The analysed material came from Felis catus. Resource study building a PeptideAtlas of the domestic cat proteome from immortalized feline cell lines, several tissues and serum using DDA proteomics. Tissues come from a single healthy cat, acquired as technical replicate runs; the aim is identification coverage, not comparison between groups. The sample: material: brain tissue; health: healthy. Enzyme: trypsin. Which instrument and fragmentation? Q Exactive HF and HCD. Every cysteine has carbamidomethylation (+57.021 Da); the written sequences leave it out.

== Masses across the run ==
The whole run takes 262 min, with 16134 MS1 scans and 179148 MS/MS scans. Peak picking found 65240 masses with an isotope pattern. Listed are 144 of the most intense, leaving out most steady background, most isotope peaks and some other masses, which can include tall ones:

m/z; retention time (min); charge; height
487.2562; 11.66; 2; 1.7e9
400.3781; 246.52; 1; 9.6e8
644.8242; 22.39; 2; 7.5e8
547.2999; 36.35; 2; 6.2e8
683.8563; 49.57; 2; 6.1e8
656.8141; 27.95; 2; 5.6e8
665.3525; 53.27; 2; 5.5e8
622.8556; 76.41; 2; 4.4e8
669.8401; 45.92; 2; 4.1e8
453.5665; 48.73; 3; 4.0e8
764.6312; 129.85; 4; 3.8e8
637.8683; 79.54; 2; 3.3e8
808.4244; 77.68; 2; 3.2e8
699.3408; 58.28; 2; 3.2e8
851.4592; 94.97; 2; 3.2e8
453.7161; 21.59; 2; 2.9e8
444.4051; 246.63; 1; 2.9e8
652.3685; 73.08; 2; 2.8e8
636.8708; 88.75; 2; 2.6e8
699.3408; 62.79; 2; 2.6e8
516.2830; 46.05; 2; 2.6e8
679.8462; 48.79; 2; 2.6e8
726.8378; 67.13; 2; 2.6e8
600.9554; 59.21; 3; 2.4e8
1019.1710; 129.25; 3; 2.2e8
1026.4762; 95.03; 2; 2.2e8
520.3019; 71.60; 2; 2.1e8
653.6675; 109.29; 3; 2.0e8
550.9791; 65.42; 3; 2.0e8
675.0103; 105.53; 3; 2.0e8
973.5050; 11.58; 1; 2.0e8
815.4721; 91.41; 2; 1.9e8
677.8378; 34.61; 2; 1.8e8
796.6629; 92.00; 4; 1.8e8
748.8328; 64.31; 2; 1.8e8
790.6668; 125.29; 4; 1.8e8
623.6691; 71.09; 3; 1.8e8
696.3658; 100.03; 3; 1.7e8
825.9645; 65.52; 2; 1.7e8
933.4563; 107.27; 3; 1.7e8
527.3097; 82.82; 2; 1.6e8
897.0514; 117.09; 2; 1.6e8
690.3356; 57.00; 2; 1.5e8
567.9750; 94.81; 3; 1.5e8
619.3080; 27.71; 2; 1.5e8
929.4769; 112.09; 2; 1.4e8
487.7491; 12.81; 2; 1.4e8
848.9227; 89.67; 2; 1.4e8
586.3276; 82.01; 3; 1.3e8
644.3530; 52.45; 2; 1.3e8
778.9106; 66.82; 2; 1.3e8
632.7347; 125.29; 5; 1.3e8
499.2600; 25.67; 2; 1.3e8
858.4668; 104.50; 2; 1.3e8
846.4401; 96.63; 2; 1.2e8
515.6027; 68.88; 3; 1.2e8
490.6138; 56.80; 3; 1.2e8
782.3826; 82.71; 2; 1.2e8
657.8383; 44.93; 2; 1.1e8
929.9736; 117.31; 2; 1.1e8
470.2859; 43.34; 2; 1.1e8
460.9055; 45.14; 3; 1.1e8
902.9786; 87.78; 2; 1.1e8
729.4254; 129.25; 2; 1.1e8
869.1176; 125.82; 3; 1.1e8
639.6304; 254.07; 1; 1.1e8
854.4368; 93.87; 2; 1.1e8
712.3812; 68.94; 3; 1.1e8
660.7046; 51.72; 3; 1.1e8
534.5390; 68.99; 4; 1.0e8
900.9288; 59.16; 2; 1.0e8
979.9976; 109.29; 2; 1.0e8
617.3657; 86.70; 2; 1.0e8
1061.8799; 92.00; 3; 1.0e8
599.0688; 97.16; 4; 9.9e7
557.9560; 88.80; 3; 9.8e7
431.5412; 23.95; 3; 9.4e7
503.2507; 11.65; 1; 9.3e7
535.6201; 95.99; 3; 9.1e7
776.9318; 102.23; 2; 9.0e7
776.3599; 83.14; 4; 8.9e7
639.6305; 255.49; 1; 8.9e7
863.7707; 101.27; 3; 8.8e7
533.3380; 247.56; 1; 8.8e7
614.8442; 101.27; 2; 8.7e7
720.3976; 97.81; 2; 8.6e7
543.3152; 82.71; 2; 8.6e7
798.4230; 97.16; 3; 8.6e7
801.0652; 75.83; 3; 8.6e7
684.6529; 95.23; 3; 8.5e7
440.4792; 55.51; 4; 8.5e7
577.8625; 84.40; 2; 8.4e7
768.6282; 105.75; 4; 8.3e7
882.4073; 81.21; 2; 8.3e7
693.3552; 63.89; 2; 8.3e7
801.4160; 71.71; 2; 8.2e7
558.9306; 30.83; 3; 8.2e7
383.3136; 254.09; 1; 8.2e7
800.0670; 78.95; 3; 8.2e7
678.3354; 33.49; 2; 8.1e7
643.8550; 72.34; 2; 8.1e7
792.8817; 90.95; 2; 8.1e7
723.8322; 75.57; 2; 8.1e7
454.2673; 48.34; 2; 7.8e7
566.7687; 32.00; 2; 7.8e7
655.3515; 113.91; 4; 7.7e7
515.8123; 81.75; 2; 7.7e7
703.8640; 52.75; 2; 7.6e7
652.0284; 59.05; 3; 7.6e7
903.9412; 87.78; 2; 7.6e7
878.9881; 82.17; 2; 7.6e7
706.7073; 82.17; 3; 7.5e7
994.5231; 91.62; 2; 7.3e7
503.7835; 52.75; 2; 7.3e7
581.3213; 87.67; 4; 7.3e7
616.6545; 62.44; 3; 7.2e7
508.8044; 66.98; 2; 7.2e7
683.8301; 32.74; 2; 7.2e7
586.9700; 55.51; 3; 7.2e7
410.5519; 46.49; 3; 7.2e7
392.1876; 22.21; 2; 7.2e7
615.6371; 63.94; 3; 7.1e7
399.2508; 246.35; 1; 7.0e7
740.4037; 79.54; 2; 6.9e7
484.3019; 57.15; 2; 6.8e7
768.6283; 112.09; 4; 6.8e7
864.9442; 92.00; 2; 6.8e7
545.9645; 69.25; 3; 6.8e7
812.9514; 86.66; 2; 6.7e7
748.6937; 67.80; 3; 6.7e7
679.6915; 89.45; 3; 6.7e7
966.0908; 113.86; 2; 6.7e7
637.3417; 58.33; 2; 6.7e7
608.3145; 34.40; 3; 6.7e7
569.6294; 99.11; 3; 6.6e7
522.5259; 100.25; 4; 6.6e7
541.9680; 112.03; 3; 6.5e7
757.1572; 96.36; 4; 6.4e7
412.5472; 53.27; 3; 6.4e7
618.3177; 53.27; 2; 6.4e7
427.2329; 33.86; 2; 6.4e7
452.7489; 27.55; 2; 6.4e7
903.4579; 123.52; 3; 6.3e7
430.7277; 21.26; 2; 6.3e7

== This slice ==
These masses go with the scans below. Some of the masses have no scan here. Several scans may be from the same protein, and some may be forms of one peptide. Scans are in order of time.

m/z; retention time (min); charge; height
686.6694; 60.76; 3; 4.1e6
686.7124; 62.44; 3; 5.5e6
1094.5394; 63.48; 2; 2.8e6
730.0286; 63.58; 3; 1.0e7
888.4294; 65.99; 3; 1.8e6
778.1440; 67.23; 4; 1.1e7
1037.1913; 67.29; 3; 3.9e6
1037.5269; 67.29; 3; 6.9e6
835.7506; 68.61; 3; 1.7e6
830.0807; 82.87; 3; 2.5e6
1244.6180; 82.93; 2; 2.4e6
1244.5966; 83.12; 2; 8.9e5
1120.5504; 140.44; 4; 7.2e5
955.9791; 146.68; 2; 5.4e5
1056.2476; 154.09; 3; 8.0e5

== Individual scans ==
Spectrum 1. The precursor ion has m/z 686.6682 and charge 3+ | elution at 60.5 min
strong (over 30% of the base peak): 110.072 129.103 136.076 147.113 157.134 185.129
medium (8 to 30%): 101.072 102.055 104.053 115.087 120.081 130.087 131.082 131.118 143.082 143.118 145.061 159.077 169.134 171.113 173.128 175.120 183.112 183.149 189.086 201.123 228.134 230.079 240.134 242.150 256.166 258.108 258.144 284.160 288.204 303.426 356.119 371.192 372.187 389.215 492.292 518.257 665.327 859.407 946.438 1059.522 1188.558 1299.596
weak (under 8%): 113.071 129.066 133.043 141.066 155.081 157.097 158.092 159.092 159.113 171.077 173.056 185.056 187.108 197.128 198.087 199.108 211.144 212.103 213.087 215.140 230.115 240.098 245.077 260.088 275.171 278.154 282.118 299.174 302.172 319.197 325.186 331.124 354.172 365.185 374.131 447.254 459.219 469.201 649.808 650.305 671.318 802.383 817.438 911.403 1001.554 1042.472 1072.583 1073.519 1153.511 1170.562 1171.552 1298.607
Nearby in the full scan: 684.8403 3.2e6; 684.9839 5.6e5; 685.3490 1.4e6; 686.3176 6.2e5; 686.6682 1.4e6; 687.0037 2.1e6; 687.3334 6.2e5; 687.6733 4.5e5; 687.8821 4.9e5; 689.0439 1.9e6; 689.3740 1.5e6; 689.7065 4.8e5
ID: LAASGDGGLQELSGHFENQK (secure)
Protein: ADF-H domain-containing protein (DBN1, A0ABI7Y6Y9)
Annotated peaks: 101.072 Imm-Q | 102.055 Imm-E | 110.072 Imm-H | 115.087 int. AA-28 | 120.081 Imm-F | 129.103 y1-18 | 130.087 y1-17 | 131.082 int. AS-28 | 141.066 int. AS-18 | 143.082 int. AA | 143.118 int. GL-28 | 145.061 int. SG | 147.113 y1 | 157.134 a2 | 159.077 int. AS | 171.113 int. GL | 173.056 int. GD | 173.128 int. LS-28 | 183.112 int. LS-18 | 185.129 b2 | 201.123 int. LS | 212.103 int. AAS-18 | 228.134 int. GGL | 230.079 int. GDG | 230.115 int. AAS | 240.098 int. QE-18 | 242.150 int. LQ | 256.166 b3 | 258.108 int. QE | 258.144 y2-17 | 260.088 int. SGD | 275.171 y2 | 282.118 int. SGH | 299.174 int. GLQ | 325.186 b4-18 | 331.124 int. ASGD | 371.192 int. LQE | 372.187 y3-17 | 389.215 y3 | 518.257 y4 | 649.808 y11-18^2+ | 650.305 y11-17^2+ | 665.327 y5 | 802.383 y6 | 859.407 y7 | 946.438 y8 | 1059.522 y9 | 1170.562 y10-18 | 1188.558 y10 | 1298.607 y11-18 | 1299.596 y11-17

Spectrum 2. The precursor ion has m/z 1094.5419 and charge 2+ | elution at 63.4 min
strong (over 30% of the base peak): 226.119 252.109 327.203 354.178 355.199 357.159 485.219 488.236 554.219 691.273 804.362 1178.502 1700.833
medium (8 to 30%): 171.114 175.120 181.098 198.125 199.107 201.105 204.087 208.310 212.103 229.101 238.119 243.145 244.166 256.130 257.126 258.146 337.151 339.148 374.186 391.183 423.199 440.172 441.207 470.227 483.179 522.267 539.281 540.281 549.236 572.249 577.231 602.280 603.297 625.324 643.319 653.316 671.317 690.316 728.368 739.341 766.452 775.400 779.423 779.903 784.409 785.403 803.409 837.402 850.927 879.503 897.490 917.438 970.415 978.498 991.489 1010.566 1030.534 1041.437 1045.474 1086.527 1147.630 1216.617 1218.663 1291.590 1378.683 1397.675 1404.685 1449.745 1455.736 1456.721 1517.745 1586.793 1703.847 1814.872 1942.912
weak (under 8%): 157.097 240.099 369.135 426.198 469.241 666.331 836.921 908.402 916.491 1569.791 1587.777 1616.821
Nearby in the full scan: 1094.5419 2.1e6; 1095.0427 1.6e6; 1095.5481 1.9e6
ID: MPQQSVLLLHACAHNPTGVD (secure)
Protein: Aspartate aminotransferase (GOT2, A0ABI7W0V2)
Annotated peaks: 201.105 a2 | 229.101 b2 | 238.119 int. PTG-18 | 256.130 int. PTG | 258.146 int. TGV | 339.148 b3-18 | 354.178 int. PQQ | 355.199 int. PTGV | 357.159 b3 | 369.135 int. HAC | 391.183 y4 | 440.172 int. HACA | 441.207 int. PQQS | 470.227 y5-18 | 483.179 int. CAHN | 485.219 b4 | 488.236 y5 | 540.281 int. PQQSV | 572.249 b5 | 602.280 y6 | 643.319 a6 | 653.316 b6-18 | 671.317 b6 | 739.341 y7 | 784.409 b7 | 850.927 b15^2+ | 897.490 b8 | 970.415 y9 | 978.498 b18^2+ | 1010.566 b9 | 1041.437 y10 | 1147.630 b10 | 1178.502 y11 | 1218.663 b11 | 1291.590 y12 | 1378.683 b12 | 1404.685 y13 | 1449.745 b13 | 1517.745 y14 | 1569.791 b14-17 | 1586.793 b14 | 1616.821 y15 | 1700.833 b15 | 1703.847 y16 | 1814.872 y17-17 | 1942.912 y18-17

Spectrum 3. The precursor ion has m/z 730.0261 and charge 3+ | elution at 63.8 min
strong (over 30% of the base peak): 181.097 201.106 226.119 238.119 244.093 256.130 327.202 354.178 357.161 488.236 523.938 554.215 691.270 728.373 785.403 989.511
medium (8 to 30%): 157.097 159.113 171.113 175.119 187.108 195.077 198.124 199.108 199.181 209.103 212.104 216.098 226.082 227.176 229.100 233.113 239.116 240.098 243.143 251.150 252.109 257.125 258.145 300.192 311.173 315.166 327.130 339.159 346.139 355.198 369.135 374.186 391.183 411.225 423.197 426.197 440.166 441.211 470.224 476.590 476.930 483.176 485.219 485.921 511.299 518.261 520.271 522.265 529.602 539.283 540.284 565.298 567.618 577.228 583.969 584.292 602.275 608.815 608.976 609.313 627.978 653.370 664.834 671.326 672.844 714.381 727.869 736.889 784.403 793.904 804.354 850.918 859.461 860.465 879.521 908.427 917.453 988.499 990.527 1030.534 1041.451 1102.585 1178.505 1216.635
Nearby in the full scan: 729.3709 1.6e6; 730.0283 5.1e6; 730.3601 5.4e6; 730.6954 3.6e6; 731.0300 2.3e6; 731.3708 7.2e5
The same neutral mass as scan 2, at another charge and at about the same time. The peaks in common include scan 2's b6, b7, b15^2+, y4, y5, y6, y10 and y11.
ID: MPQQSVLLLHACAHNPTGVD (secure)
Protein: Aspartate aminotransferase (GOT2, A0ABI7W0V2)
Annotated peaks: 201.106 a2 | 229.100 b2 | 233.113 y2 | 357.161 b3 | 391.183 y4 | 470.224 y5-18 | 485.219 b4 | 488.236 y5 | 602.275 y6 | 671.326 b6 | 784.403 b7 | 793.904 b14^2+ | 850.918 b15^2+ | 1041.451 y10 | 1178.505 y11

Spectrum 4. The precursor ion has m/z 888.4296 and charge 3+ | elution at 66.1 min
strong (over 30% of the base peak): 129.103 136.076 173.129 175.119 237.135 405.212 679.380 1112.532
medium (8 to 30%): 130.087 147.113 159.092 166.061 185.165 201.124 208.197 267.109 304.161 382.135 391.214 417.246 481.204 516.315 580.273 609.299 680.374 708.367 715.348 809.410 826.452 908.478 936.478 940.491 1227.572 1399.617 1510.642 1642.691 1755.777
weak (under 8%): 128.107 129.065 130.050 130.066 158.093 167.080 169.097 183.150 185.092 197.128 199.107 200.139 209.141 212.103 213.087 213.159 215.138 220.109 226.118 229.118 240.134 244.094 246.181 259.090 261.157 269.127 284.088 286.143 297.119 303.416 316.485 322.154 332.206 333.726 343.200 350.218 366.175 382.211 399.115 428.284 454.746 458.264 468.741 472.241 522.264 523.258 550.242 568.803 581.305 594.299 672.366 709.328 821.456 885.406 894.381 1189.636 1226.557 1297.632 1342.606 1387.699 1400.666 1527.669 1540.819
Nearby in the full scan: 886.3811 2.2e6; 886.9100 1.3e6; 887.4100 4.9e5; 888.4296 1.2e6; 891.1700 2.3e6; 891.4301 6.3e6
ID: TVKVDEHVIDQGDDGDNFYVIER (secure)
Protein: cAMP-dependent protein kinase type II-alpha regulatory subunit (PRKAR2A, A0ABI8AAM4)
Annotated peaks: 136.076 Imm-Y | 158.093 y1-17 | 173.129 a2 | 175.119 y1 | 185.165 int. VI-28 | 201.124 b2 | 209.141 int. HV-28 | 213.159 int. VI | 229.118 int. ID | 237.135 int. HV | 244.094 int. DQ | 267.109 int. EH | 304.161 y2 | 343.200 int. KVD | 350.218 int. HVI | 366.175 int. EHV | 382.135 int. DEH | 405.212 b7^2+ | 417.246 y3 | 428.284 b4 | 454.746 b8^2+ | 472.241 int. KVDE | 481.204 int. VDEH | 516.315 y4 | 568.803 b10^2+ | 672.366 b6 | 679.380 y5 | 809.410 b7 | 826.452 y6 | 908.478 b8 | 940.491 y7 | 1112.532 y9 | 1227.572 y10 | 1342.606 y11 | 1399.617 y12 | 1510.642 y13-17 | 1527.669 y13 | 1642.691 y14 | 1755.777 y15

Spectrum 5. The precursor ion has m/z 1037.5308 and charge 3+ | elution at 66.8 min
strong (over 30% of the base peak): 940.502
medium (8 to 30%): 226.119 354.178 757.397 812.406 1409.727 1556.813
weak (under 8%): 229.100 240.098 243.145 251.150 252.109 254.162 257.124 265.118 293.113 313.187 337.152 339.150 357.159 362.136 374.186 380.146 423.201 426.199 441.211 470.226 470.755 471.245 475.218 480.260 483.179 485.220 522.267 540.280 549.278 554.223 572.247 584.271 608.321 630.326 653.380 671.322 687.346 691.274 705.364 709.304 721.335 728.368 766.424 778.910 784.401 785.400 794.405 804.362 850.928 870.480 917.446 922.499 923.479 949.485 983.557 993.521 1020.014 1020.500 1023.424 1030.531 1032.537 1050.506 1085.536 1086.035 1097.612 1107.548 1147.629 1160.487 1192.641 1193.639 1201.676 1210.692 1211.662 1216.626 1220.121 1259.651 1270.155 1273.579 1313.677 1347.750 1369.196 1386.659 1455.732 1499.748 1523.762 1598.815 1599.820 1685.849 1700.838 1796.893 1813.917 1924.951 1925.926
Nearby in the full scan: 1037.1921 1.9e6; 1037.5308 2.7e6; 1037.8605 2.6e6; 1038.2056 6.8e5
ID: MPQQSVLLLHACAHNPTGVDPRPEQWK selected as M+1 (probable)
Protein: Aspartate aminotransferase (GOT2, A0ABI7W0V2)
Annotated peaks: 226.119 int. PQ | 229.100 b2 | 251.150 int. LH | 252.109 int. HN | 254.162 int. PR | 257.124 int. QQ | 339.150 b3-18 | 354.178 int. PQQ | 357.159 b3 | 441.211 int. PQQS | 470.226 int. PTGVD | 470.755 y7^2+ | 480.260 int. PRPE | 483.179 int. CAHN | 485.220 b4 | 540.280 int. PQQSV | 572.247 b5 | 671.322 b6 | 687.346 y5 | 705.364 y12^2+ | 784.401 b7 | 785.400 b14-17^2+ | 850.928 b15^2+ | 922.499 y7-18 | 923.479 y7-17 | 940.502 y7 | 1050.506 y18^2+ | 1085.536 b20^2+ | 1086.035 b20^2+ isotope | 1147.629 b10 | 1220.121 y21^2+ | 1409.727 y12 | 1523.762 y13 | 1700.838 b15

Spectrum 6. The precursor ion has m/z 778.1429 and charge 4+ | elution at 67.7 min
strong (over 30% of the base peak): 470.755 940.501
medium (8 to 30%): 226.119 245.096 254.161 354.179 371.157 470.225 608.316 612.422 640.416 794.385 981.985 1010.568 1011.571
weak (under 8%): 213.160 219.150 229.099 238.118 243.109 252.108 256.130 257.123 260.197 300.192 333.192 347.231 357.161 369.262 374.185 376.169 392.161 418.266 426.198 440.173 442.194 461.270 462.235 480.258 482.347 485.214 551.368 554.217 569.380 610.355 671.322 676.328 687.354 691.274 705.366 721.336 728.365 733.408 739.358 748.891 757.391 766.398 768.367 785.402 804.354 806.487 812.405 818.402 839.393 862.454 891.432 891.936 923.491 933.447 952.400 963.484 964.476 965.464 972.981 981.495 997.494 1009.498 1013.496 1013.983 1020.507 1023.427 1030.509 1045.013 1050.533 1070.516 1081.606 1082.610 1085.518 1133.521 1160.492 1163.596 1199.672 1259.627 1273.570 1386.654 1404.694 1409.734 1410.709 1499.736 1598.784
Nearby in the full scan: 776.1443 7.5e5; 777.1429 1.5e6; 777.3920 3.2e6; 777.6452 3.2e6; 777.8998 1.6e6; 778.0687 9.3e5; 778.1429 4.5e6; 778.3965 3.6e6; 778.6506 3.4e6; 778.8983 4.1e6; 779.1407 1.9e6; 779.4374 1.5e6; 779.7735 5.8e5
Compared with scan 2, the neutral mass is about 921.47 Da heavier. Recurring here: that scan's b2, b3, b4, b6 and b9. Shifted by that mass: that scan's y5 to 1409.734 (y12 here).
ID: MPQQSVLLLHACAHNPTGVDPRPEQWK (probable)
Protein: Aspartate aminotransferase (GOT2, A0ABI7W0V2)
Annotated peaks: 229.099 b2 | 238.118 int. PTG-18 | 256.130 int. PTG | 300.192 int. SVL | 333.192 y2 | 354.179 int. PQQ | 357.161 b3 | 440.173 int. HACA | 462.235 y7-17^2+ | 470.225 int. PTGVD | 470.755 y7^2+ | 480.258 int. PRPE | 485.214 b4 | 608.316 int. PRPEQ | 671.322 b6 | 687.354 y5 | 705.366 y12^2+ | 766.398 b7-18 | 785.402 b14-17^2+ | 923.491 y7-17 | 940.501 y7 | 981.985 y17^2+ | 1010.568 b9 | 1011.571 b9 isotope | 1085.518 b20^2+ | 1163.596 y20^2+ | 1409.734 y12

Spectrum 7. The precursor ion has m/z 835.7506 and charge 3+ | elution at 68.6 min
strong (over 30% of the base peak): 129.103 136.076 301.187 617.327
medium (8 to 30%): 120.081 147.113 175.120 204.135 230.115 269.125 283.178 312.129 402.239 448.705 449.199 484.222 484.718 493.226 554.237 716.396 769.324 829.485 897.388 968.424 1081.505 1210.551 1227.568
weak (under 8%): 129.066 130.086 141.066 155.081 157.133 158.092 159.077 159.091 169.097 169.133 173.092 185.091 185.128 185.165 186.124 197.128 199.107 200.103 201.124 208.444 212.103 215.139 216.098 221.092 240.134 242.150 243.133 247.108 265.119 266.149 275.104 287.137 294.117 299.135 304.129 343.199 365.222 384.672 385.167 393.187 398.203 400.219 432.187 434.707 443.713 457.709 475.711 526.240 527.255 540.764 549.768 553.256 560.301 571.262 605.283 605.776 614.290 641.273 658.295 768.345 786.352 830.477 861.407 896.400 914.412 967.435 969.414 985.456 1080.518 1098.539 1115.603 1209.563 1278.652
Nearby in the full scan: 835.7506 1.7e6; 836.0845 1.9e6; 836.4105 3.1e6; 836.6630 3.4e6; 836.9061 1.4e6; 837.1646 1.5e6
ID: QGTFHSQQALEYGTQLVGGTTPGK (secure)
Protein: Succinate--CoA ligase [ADP/GDP-forming] subunit alpha, mitochondrial (SUCLG1, A0ABI7VYT2)
Annotated peaks: 120.081 Imm-F | 129.103 y1-18 | 130.086 y1-17 | 136.076 Imm-Y | 141.066 int. GT-18 | 147.113 y1 | 155.081 int. PG | 157.133 int. AL-28 | 158.092 a2 | 159.077 int. GT | 185.128 int. AL | 186.124 y2-18 | 199.107 int. TP | 200.103 int. QA | 204.135 y2 | 212.103 int. TQ-18 | 215.139 int. LE-28 | 216.098 int. SQ | 221.092 int. YG | 230.115 int. TQ | 242.150 int. QL | 243.133 int. LE | 269.125 b3-18 | 283.178 y3-18 | 287.137 b3 | 301.187 y3 | 343.199 int. TQL | 384.672 b7-18^2+ | 385.167 b7-17^2+ | 400.219 int. GTQL | 402.239 y4 | 448.705 b8-18^2+ | 449.199 b8-17^2+ | 457.709 b8^2+ | 484.222 b9-18^2+ | 484.718 b9-17^2+ | 493.226 b9^2+ | 540.764 b10-18^2+ | 549.768 b10^2+ | 553.256 b5-18 | 554.237 b5-17 | 560.301 y6 | 571.262 b5 | 605.283 b11-18^2+ | 605.776 b11-17^2+ | 614.290 b11^2+ | 617.327 y7 | 641.273 b6-17 | 658.295 b6 | 716.396 y8 | 768.345 b7-18 | 769.324 b7-17 | 786.352 b7 | 829.485 y9 | 896.400 b8-18 | 897.388 b8-17 | 914.412 b8 | 967.435 b9-18 | 968.424 b9-17 | 985.456 b9 | 1080.518 b10-18 | 1081.505 b10-17 | 1098.539 b10 | 1115.603 y12 | 1209.563 b11-18 | 1210.551 b11-17 | 1227.568 b11 | 1278.652 y13

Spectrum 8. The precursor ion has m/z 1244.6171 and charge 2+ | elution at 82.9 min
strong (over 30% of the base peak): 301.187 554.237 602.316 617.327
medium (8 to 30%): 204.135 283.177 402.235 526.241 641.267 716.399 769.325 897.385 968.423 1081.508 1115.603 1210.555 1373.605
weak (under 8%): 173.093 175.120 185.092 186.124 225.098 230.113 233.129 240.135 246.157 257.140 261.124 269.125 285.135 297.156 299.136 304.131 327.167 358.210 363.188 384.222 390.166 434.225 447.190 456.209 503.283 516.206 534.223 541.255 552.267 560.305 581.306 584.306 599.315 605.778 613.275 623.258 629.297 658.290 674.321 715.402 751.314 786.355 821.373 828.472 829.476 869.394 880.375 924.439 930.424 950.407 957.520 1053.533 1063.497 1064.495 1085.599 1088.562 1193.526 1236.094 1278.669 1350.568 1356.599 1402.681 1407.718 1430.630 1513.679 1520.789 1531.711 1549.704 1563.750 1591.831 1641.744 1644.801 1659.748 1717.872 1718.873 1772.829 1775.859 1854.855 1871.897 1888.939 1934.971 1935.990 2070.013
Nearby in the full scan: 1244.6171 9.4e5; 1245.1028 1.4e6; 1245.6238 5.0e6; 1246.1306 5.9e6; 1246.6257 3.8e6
Against scan 7, the neutral mass is about 17.01 Da lighter. The peaks in common include that scan's y3, y4, y6, y7, y8, y9, y12 and y13. Moved by the same mass: scan 7's b7 to 769.325, b8 to 897.385, b10 to 1081.508, b11 to 1210.555.
ID: [Gln->pyro-Glu]-QGTFHSQQALEYGTQLVGGTTPGK (secure)
Protein: Succinate--CoA ligase [ADP/GDP-forming] subunit alpha, mitochondrial (SUCLG1, A0ABI7VYT2)
Annotated peaks: 186.124 y2-18 | 204.135 y2 | 225.098 int. HS | 230.113 int. TQ | 257.140 int. FH-28 | 283.177 y3-18 | 285.135 int. FH | 301.187 y3 | 384.222 y4-18 | 402.235 y4 | 503.283 y5 | 526.241 a5 | 554.237 b5 | 560.305 y6 | 599.315 y7-18 | 613.275 a6 | 617.327 y7 | 623.258 b6-18 | 641.267 b6 | 716.399 y8 | 751.314 b7-18 | 769.325 b7 | 821.373 b15-18^2+ | 829.476 y9 | 869.394 a8 | 897.385 b8 | 950.407 b9-18 | 968.423 b9 | 1063.497 b10-18 | 1064.495 b10-17 | 1081.508 b10 | 1115.603 y12 | 1193.526 b11-17 | 1210.555 b11 | 1236.094 precursor-17^2+ | 1278.669 y13 | 1356.599 b12-17 | 1373.605 b12 | 1407.718 y14 | 1430.630 b13 | 1513.679 b14-18 | 1520.789 y15 | 1591.831 y16 | 1641.744 b15-18 | 1659.748 b15 | 1772.829 b16 | 1854.855 b17-17 | 1871.897 b17 | 1934.971 y19 | 1935.990 y19 isotope
Likely co-fragmented peptide: AKPYEGSILEADCDILIPAASEK/2 at m/z 1245.62, with 363.188 y3 | 434.225 y4 | 602.316 y6 | 715.402 y7 | 1088.562 b10 | 1402.681 y13 | 1775.859 b16 | 1888.939 b17

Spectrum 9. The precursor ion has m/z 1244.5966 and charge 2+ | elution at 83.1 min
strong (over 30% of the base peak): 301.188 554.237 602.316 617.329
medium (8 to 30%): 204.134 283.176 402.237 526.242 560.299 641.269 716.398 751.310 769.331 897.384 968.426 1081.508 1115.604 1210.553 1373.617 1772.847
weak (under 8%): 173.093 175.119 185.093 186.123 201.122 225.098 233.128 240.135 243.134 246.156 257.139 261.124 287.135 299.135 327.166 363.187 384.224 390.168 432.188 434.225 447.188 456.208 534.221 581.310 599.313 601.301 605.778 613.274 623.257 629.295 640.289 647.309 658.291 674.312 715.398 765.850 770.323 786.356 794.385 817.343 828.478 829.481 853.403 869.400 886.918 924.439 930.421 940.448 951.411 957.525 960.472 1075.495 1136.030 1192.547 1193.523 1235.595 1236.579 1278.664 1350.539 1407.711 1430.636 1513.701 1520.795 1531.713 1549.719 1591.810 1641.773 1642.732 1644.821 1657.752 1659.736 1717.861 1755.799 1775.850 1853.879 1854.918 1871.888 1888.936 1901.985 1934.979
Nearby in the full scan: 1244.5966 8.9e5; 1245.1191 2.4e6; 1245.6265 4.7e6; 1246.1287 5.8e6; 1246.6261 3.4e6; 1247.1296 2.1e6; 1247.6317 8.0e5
Same precursor as scan 8 and at about the same time. Shared peaks include scan 8's y8, y9, y12, y13, y14, y15, y16 and y19.
ID: [Gln->pyro-Glu]-QGTFHSQQALEYGTQLVGGTTPGK (secure)
Protein: Succinate--CoA ligase [ADP/GDP-forming] subunit alpha, mitochondrial (SUCLG1, A0ABI7VYT2)
Annotated peaks: 186.123 y2-18 | 204.134 y2 | 225.098 int. HS | 243.134 int. LE | 283.176 y3-18 | 287.135 int. GTQ | 301.188 y3 | 384.224 y4-18 | 402.237 y4 | 526.242 a5 | 554.237 b5 | 560.299 y6 | 599.313 y7-18 | 613.274 a6 | 617.329 y7 | 623.257 b6-18 | 641.269 b6 | 716.398 y8 | 751.310 b7-18 | 769.331 b7 | 829.481 y9 | 886.918 b16^2+ | 897.384 b8 | 951.411 b9-17 | 957.525 y10 | 968.426 b9 | 1081.508 b10 | 1115.604 y12 | 1192.547 b11-18 | 1193.523 b11-17 | 1210.553 b11 | 1235.595 precursor-18^2+ | 1278.664 y13 | 1373.617 b12 | 1407.711 y14 | 1430.636 b13 | 1520.795 y15 | 1591.810 y16 | 1642.732 b15-17 | 1659.736 b15 | 1755.799 b16-17 | 1772.847 b16 | 1853.879 b17-18 | 1871.888 b17 | 1934.979 y19

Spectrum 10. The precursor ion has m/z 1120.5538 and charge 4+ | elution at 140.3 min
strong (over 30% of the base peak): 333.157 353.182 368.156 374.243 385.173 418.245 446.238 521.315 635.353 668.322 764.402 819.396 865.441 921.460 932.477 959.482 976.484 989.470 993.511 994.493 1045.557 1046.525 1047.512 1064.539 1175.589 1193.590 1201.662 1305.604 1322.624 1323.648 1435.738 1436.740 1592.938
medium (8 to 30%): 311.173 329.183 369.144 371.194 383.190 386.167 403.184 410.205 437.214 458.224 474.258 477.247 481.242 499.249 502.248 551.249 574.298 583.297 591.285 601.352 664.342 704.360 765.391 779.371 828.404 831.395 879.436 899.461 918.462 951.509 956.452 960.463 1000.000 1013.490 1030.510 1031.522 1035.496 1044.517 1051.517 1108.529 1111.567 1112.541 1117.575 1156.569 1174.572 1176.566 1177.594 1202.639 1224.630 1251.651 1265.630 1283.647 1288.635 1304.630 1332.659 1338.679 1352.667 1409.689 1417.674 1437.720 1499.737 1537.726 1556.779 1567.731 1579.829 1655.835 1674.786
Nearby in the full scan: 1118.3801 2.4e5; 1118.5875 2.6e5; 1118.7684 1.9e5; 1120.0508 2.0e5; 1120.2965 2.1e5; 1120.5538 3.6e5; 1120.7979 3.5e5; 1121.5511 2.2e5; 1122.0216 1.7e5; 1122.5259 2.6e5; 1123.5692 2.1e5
ID: FQGLQQQESKPDGLVADSSAELQSLEQQLEEAQTENFNIK selected as M+2 (favoured)
Protein: Early endosome antigen 1 (EEA1, A0ABI7XHW7), if the peptide is right
Annotated peaks: 311.173 int. LQS-18 | 329.183 int. LQS | 333.157 b3 | 353.182 int. ELQ-18 | 368.156 int. QQE-18 | 371.194 int. ELQ | 374.243 y3 | 386.167 int. QQE | 418.245 a4 | 446.238 b4 | 458.224 int. ELQS | 521.315 y4 | 574.298 b5 | 635.353 y5 | 764.402 y6 | 865.441 y7 | 921.460 b17^2+ | 956.452 b18-17^2+ | 976.484 y8-17 | 993.511 y8 | 1035.496 b20-17^2+ | 1046.525 y9-18 | 1047.512 y9-17 | 1064.539 y9 | 1108.529 b21^2+ | 1156.569 b10-18 | 1174.572 b10 | 1175.589 y10-18 | 1176.566 y10-17 | 1193.590 y10 | 1304.630 y11-18 | 1305.604 y11-17 | 1322.624 y11 | 1417.674 y12-18 | 1537.726 y28-17^2+ | 1556.779 b14 | 1655.835 b15 | 1674.786 y14-17

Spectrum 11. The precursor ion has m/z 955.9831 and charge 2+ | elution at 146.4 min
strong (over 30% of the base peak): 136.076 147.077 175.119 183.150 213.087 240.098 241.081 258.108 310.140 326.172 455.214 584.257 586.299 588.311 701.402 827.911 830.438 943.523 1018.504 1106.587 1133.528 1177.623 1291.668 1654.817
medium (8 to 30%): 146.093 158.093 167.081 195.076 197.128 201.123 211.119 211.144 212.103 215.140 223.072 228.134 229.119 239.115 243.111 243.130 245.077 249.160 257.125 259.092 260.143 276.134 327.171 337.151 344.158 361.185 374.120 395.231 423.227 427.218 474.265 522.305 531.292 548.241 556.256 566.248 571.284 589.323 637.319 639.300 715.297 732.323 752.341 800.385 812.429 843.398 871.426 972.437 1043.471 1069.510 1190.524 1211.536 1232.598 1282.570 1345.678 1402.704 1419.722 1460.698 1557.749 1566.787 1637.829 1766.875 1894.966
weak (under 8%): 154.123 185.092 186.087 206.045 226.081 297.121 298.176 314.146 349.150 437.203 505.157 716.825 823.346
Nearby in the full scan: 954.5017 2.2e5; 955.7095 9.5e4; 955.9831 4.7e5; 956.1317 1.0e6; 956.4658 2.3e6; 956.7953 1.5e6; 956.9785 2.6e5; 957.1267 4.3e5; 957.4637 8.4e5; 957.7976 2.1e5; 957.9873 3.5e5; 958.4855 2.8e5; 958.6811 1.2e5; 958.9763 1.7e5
ID: QQPPDLVDFAVDYFTR (secure)
Protein: cAMP-dependent protein kinase type II-alpha regulatory subunit (PRKAR2A, A0ABI8AAM4)
Annotated peaks: 136.076 Imm-Y | 158.093 y1-17 | 175.119 y1 | 239.115 b2-18 | 240.098 b2-17 | 257.125 b2 | 310.140 int. PPD | 326.172 int. PDL | 337.151 b3-17 | 423.227 y3 | 548.241 b5-18 | 566.248 b5 | 586.299 y4 | 637.319 int. PPDLVD | 800.385 y6 | 827.911 y14^2+ | 871.426 y7 | 1018.504 y8 | 1133.528 y9 | 1232.598 y10 | 1345.678 y11 | 1460.698 y12 | 1557.749 y13 | 1654.817 y14
Likely co-fragmented peptide: EQPLDEEMKEAFQNAYLELGGLGER/3 at m/z 956.13, with 258.108 b2 | 361.185 y3 | 474.265 y4 | 531.292 y5 | 588.311 y6 | 830.438 y8 | 943.523 y9 | 1106.587 y10 | 1177.623 y11 | 1291.668 y12 | 1419.722 y13 | 1566.787 y14 | 1637.829 y15 | 1766.875 y16 | 1894.966 y17

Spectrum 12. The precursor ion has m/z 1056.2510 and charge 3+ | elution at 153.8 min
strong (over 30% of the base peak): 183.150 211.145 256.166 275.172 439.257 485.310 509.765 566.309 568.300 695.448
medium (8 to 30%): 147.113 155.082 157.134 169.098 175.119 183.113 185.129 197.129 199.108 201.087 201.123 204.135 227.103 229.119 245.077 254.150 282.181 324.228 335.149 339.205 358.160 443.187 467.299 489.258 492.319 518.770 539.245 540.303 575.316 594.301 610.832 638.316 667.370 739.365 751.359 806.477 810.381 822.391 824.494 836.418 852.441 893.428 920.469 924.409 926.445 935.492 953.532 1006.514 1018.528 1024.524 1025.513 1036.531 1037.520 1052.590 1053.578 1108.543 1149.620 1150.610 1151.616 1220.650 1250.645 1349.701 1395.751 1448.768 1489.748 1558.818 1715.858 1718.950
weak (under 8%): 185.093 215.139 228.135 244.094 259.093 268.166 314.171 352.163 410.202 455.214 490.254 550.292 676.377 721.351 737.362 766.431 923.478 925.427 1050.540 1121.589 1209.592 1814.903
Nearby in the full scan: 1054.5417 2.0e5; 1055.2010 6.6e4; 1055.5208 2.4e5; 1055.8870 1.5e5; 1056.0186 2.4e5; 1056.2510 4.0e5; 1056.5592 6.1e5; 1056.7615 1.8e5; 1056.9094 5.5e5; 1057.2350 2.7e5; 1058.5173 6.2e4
ID: VPTPPSGAEVTLAEVPLLDEVVEEPLPLAGK (secure)
Protein: ADF-H domain-containing protein (DBN1, A0ABI7Y6Y9)
Annotated peaks: 147.113 y1 | 197.129 b2 | 204.135 y2 | 275.172 y3 | 282.181 int. PLA | 314.171 int. LAE | 324.228 int. PLL | 339.205 int. PLAG | 358.160 int. LDE | 410.202 int. PPSGA | 439.257 int. EVPL | 455.214 int. VEEP | 485.310 y5 | 492.319 int. PLPLA | 539.245 int. PPSGAE | 568.300 int. PLLDE | 667.370 int. PLLDEV | 695.448 y7 | 806.477 y8-18 | 824.494 y8 | 836.418 b9 | 935.492 b10 | 953.532 y9 | 1018.528 b11-18 | 1036.531 b11 | 1149.620 b12 | 1220.650 b13 | 1349.701 b14 | 1395.751 y13 | 1448.768 b15 | 1718.950 y16

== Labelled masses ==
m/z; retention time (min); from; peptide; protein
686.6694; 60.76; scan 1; LAASGDGGLQELSGHFENQK; DBN1
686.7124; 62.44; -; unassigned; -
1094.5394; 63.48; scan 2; MPQQSVLLLHACAHNPTGVD; GOT2
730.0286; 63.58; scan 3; MPQQSVLLLHACAHNPTGVD; GOT2
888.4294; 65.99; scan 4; TVKVDEHVIDQGDDGDNFYVIER; PRKAR2A
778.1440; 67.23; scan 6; MPQQSVLLLHACAHNPTGVDPRPEQWK; GOT2
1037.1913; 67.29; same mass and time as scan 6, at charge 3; MPQQSVLLLHACAHNPTGVDPRPEQWK; GOT2
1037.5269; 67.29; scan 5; MPQQSVLLLHACAHNPTGVDPRPEQWK selected as M+1; GOT2
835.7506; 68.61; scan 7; QGTFHSQQALEYGTQLVGGTTPGK; SUCLG1
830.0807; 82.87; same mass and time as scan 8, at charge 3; [Gln->pyro-Glu]-QGTFHSQQALEYGTQLVGGTTPGK; SUCLG1
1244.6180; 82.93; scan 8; [Gln->pyro-Glu]-QGTFHSQQALEYGTQLVGGTTPGK; SUCLG1
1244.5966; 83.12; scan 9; [Gln->pyro-Glu]-QGTFHSQQALEYGTQLVGGTTPGK; SUCLG1
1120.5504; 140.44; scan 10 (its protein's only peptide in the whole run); FQGLQQQESKPDGLVADSSAELQSLEQQLEEAQTENFNIK selected as M+2 (uncertain); EEA1, if the peptide is right (rests on one peptide)
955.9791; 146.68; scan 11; QQPPDLVDFAVDYFTR; PRKAR2A
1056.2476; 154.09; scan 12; VPTPPSGAEVTLAEVPLLDEVVEEPLPLAGK; DBN1

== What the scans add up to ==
- Scans 1 and 12: 2 peptides of ADF-H domain-containing protein (DBN1, A0ABI7Y6Y9). These scans cover residues 43-62 and 544-574 of its 703 residues.
- Scans 2, 3, 5 and 6: 2 peptides of Aspartate aminotransferase (GOT2, A0ABI7W0V2). These scans cover residues 158-184 of its 387 residues.
- Scans 4 and 11: 2 peptides of cAMP-dependent protein kinase type II-alpha regulatory subunit (PRKAR2A, A0ABI8AAM4). These scans cover residues 24-39 and 156-178 of its 401 residues.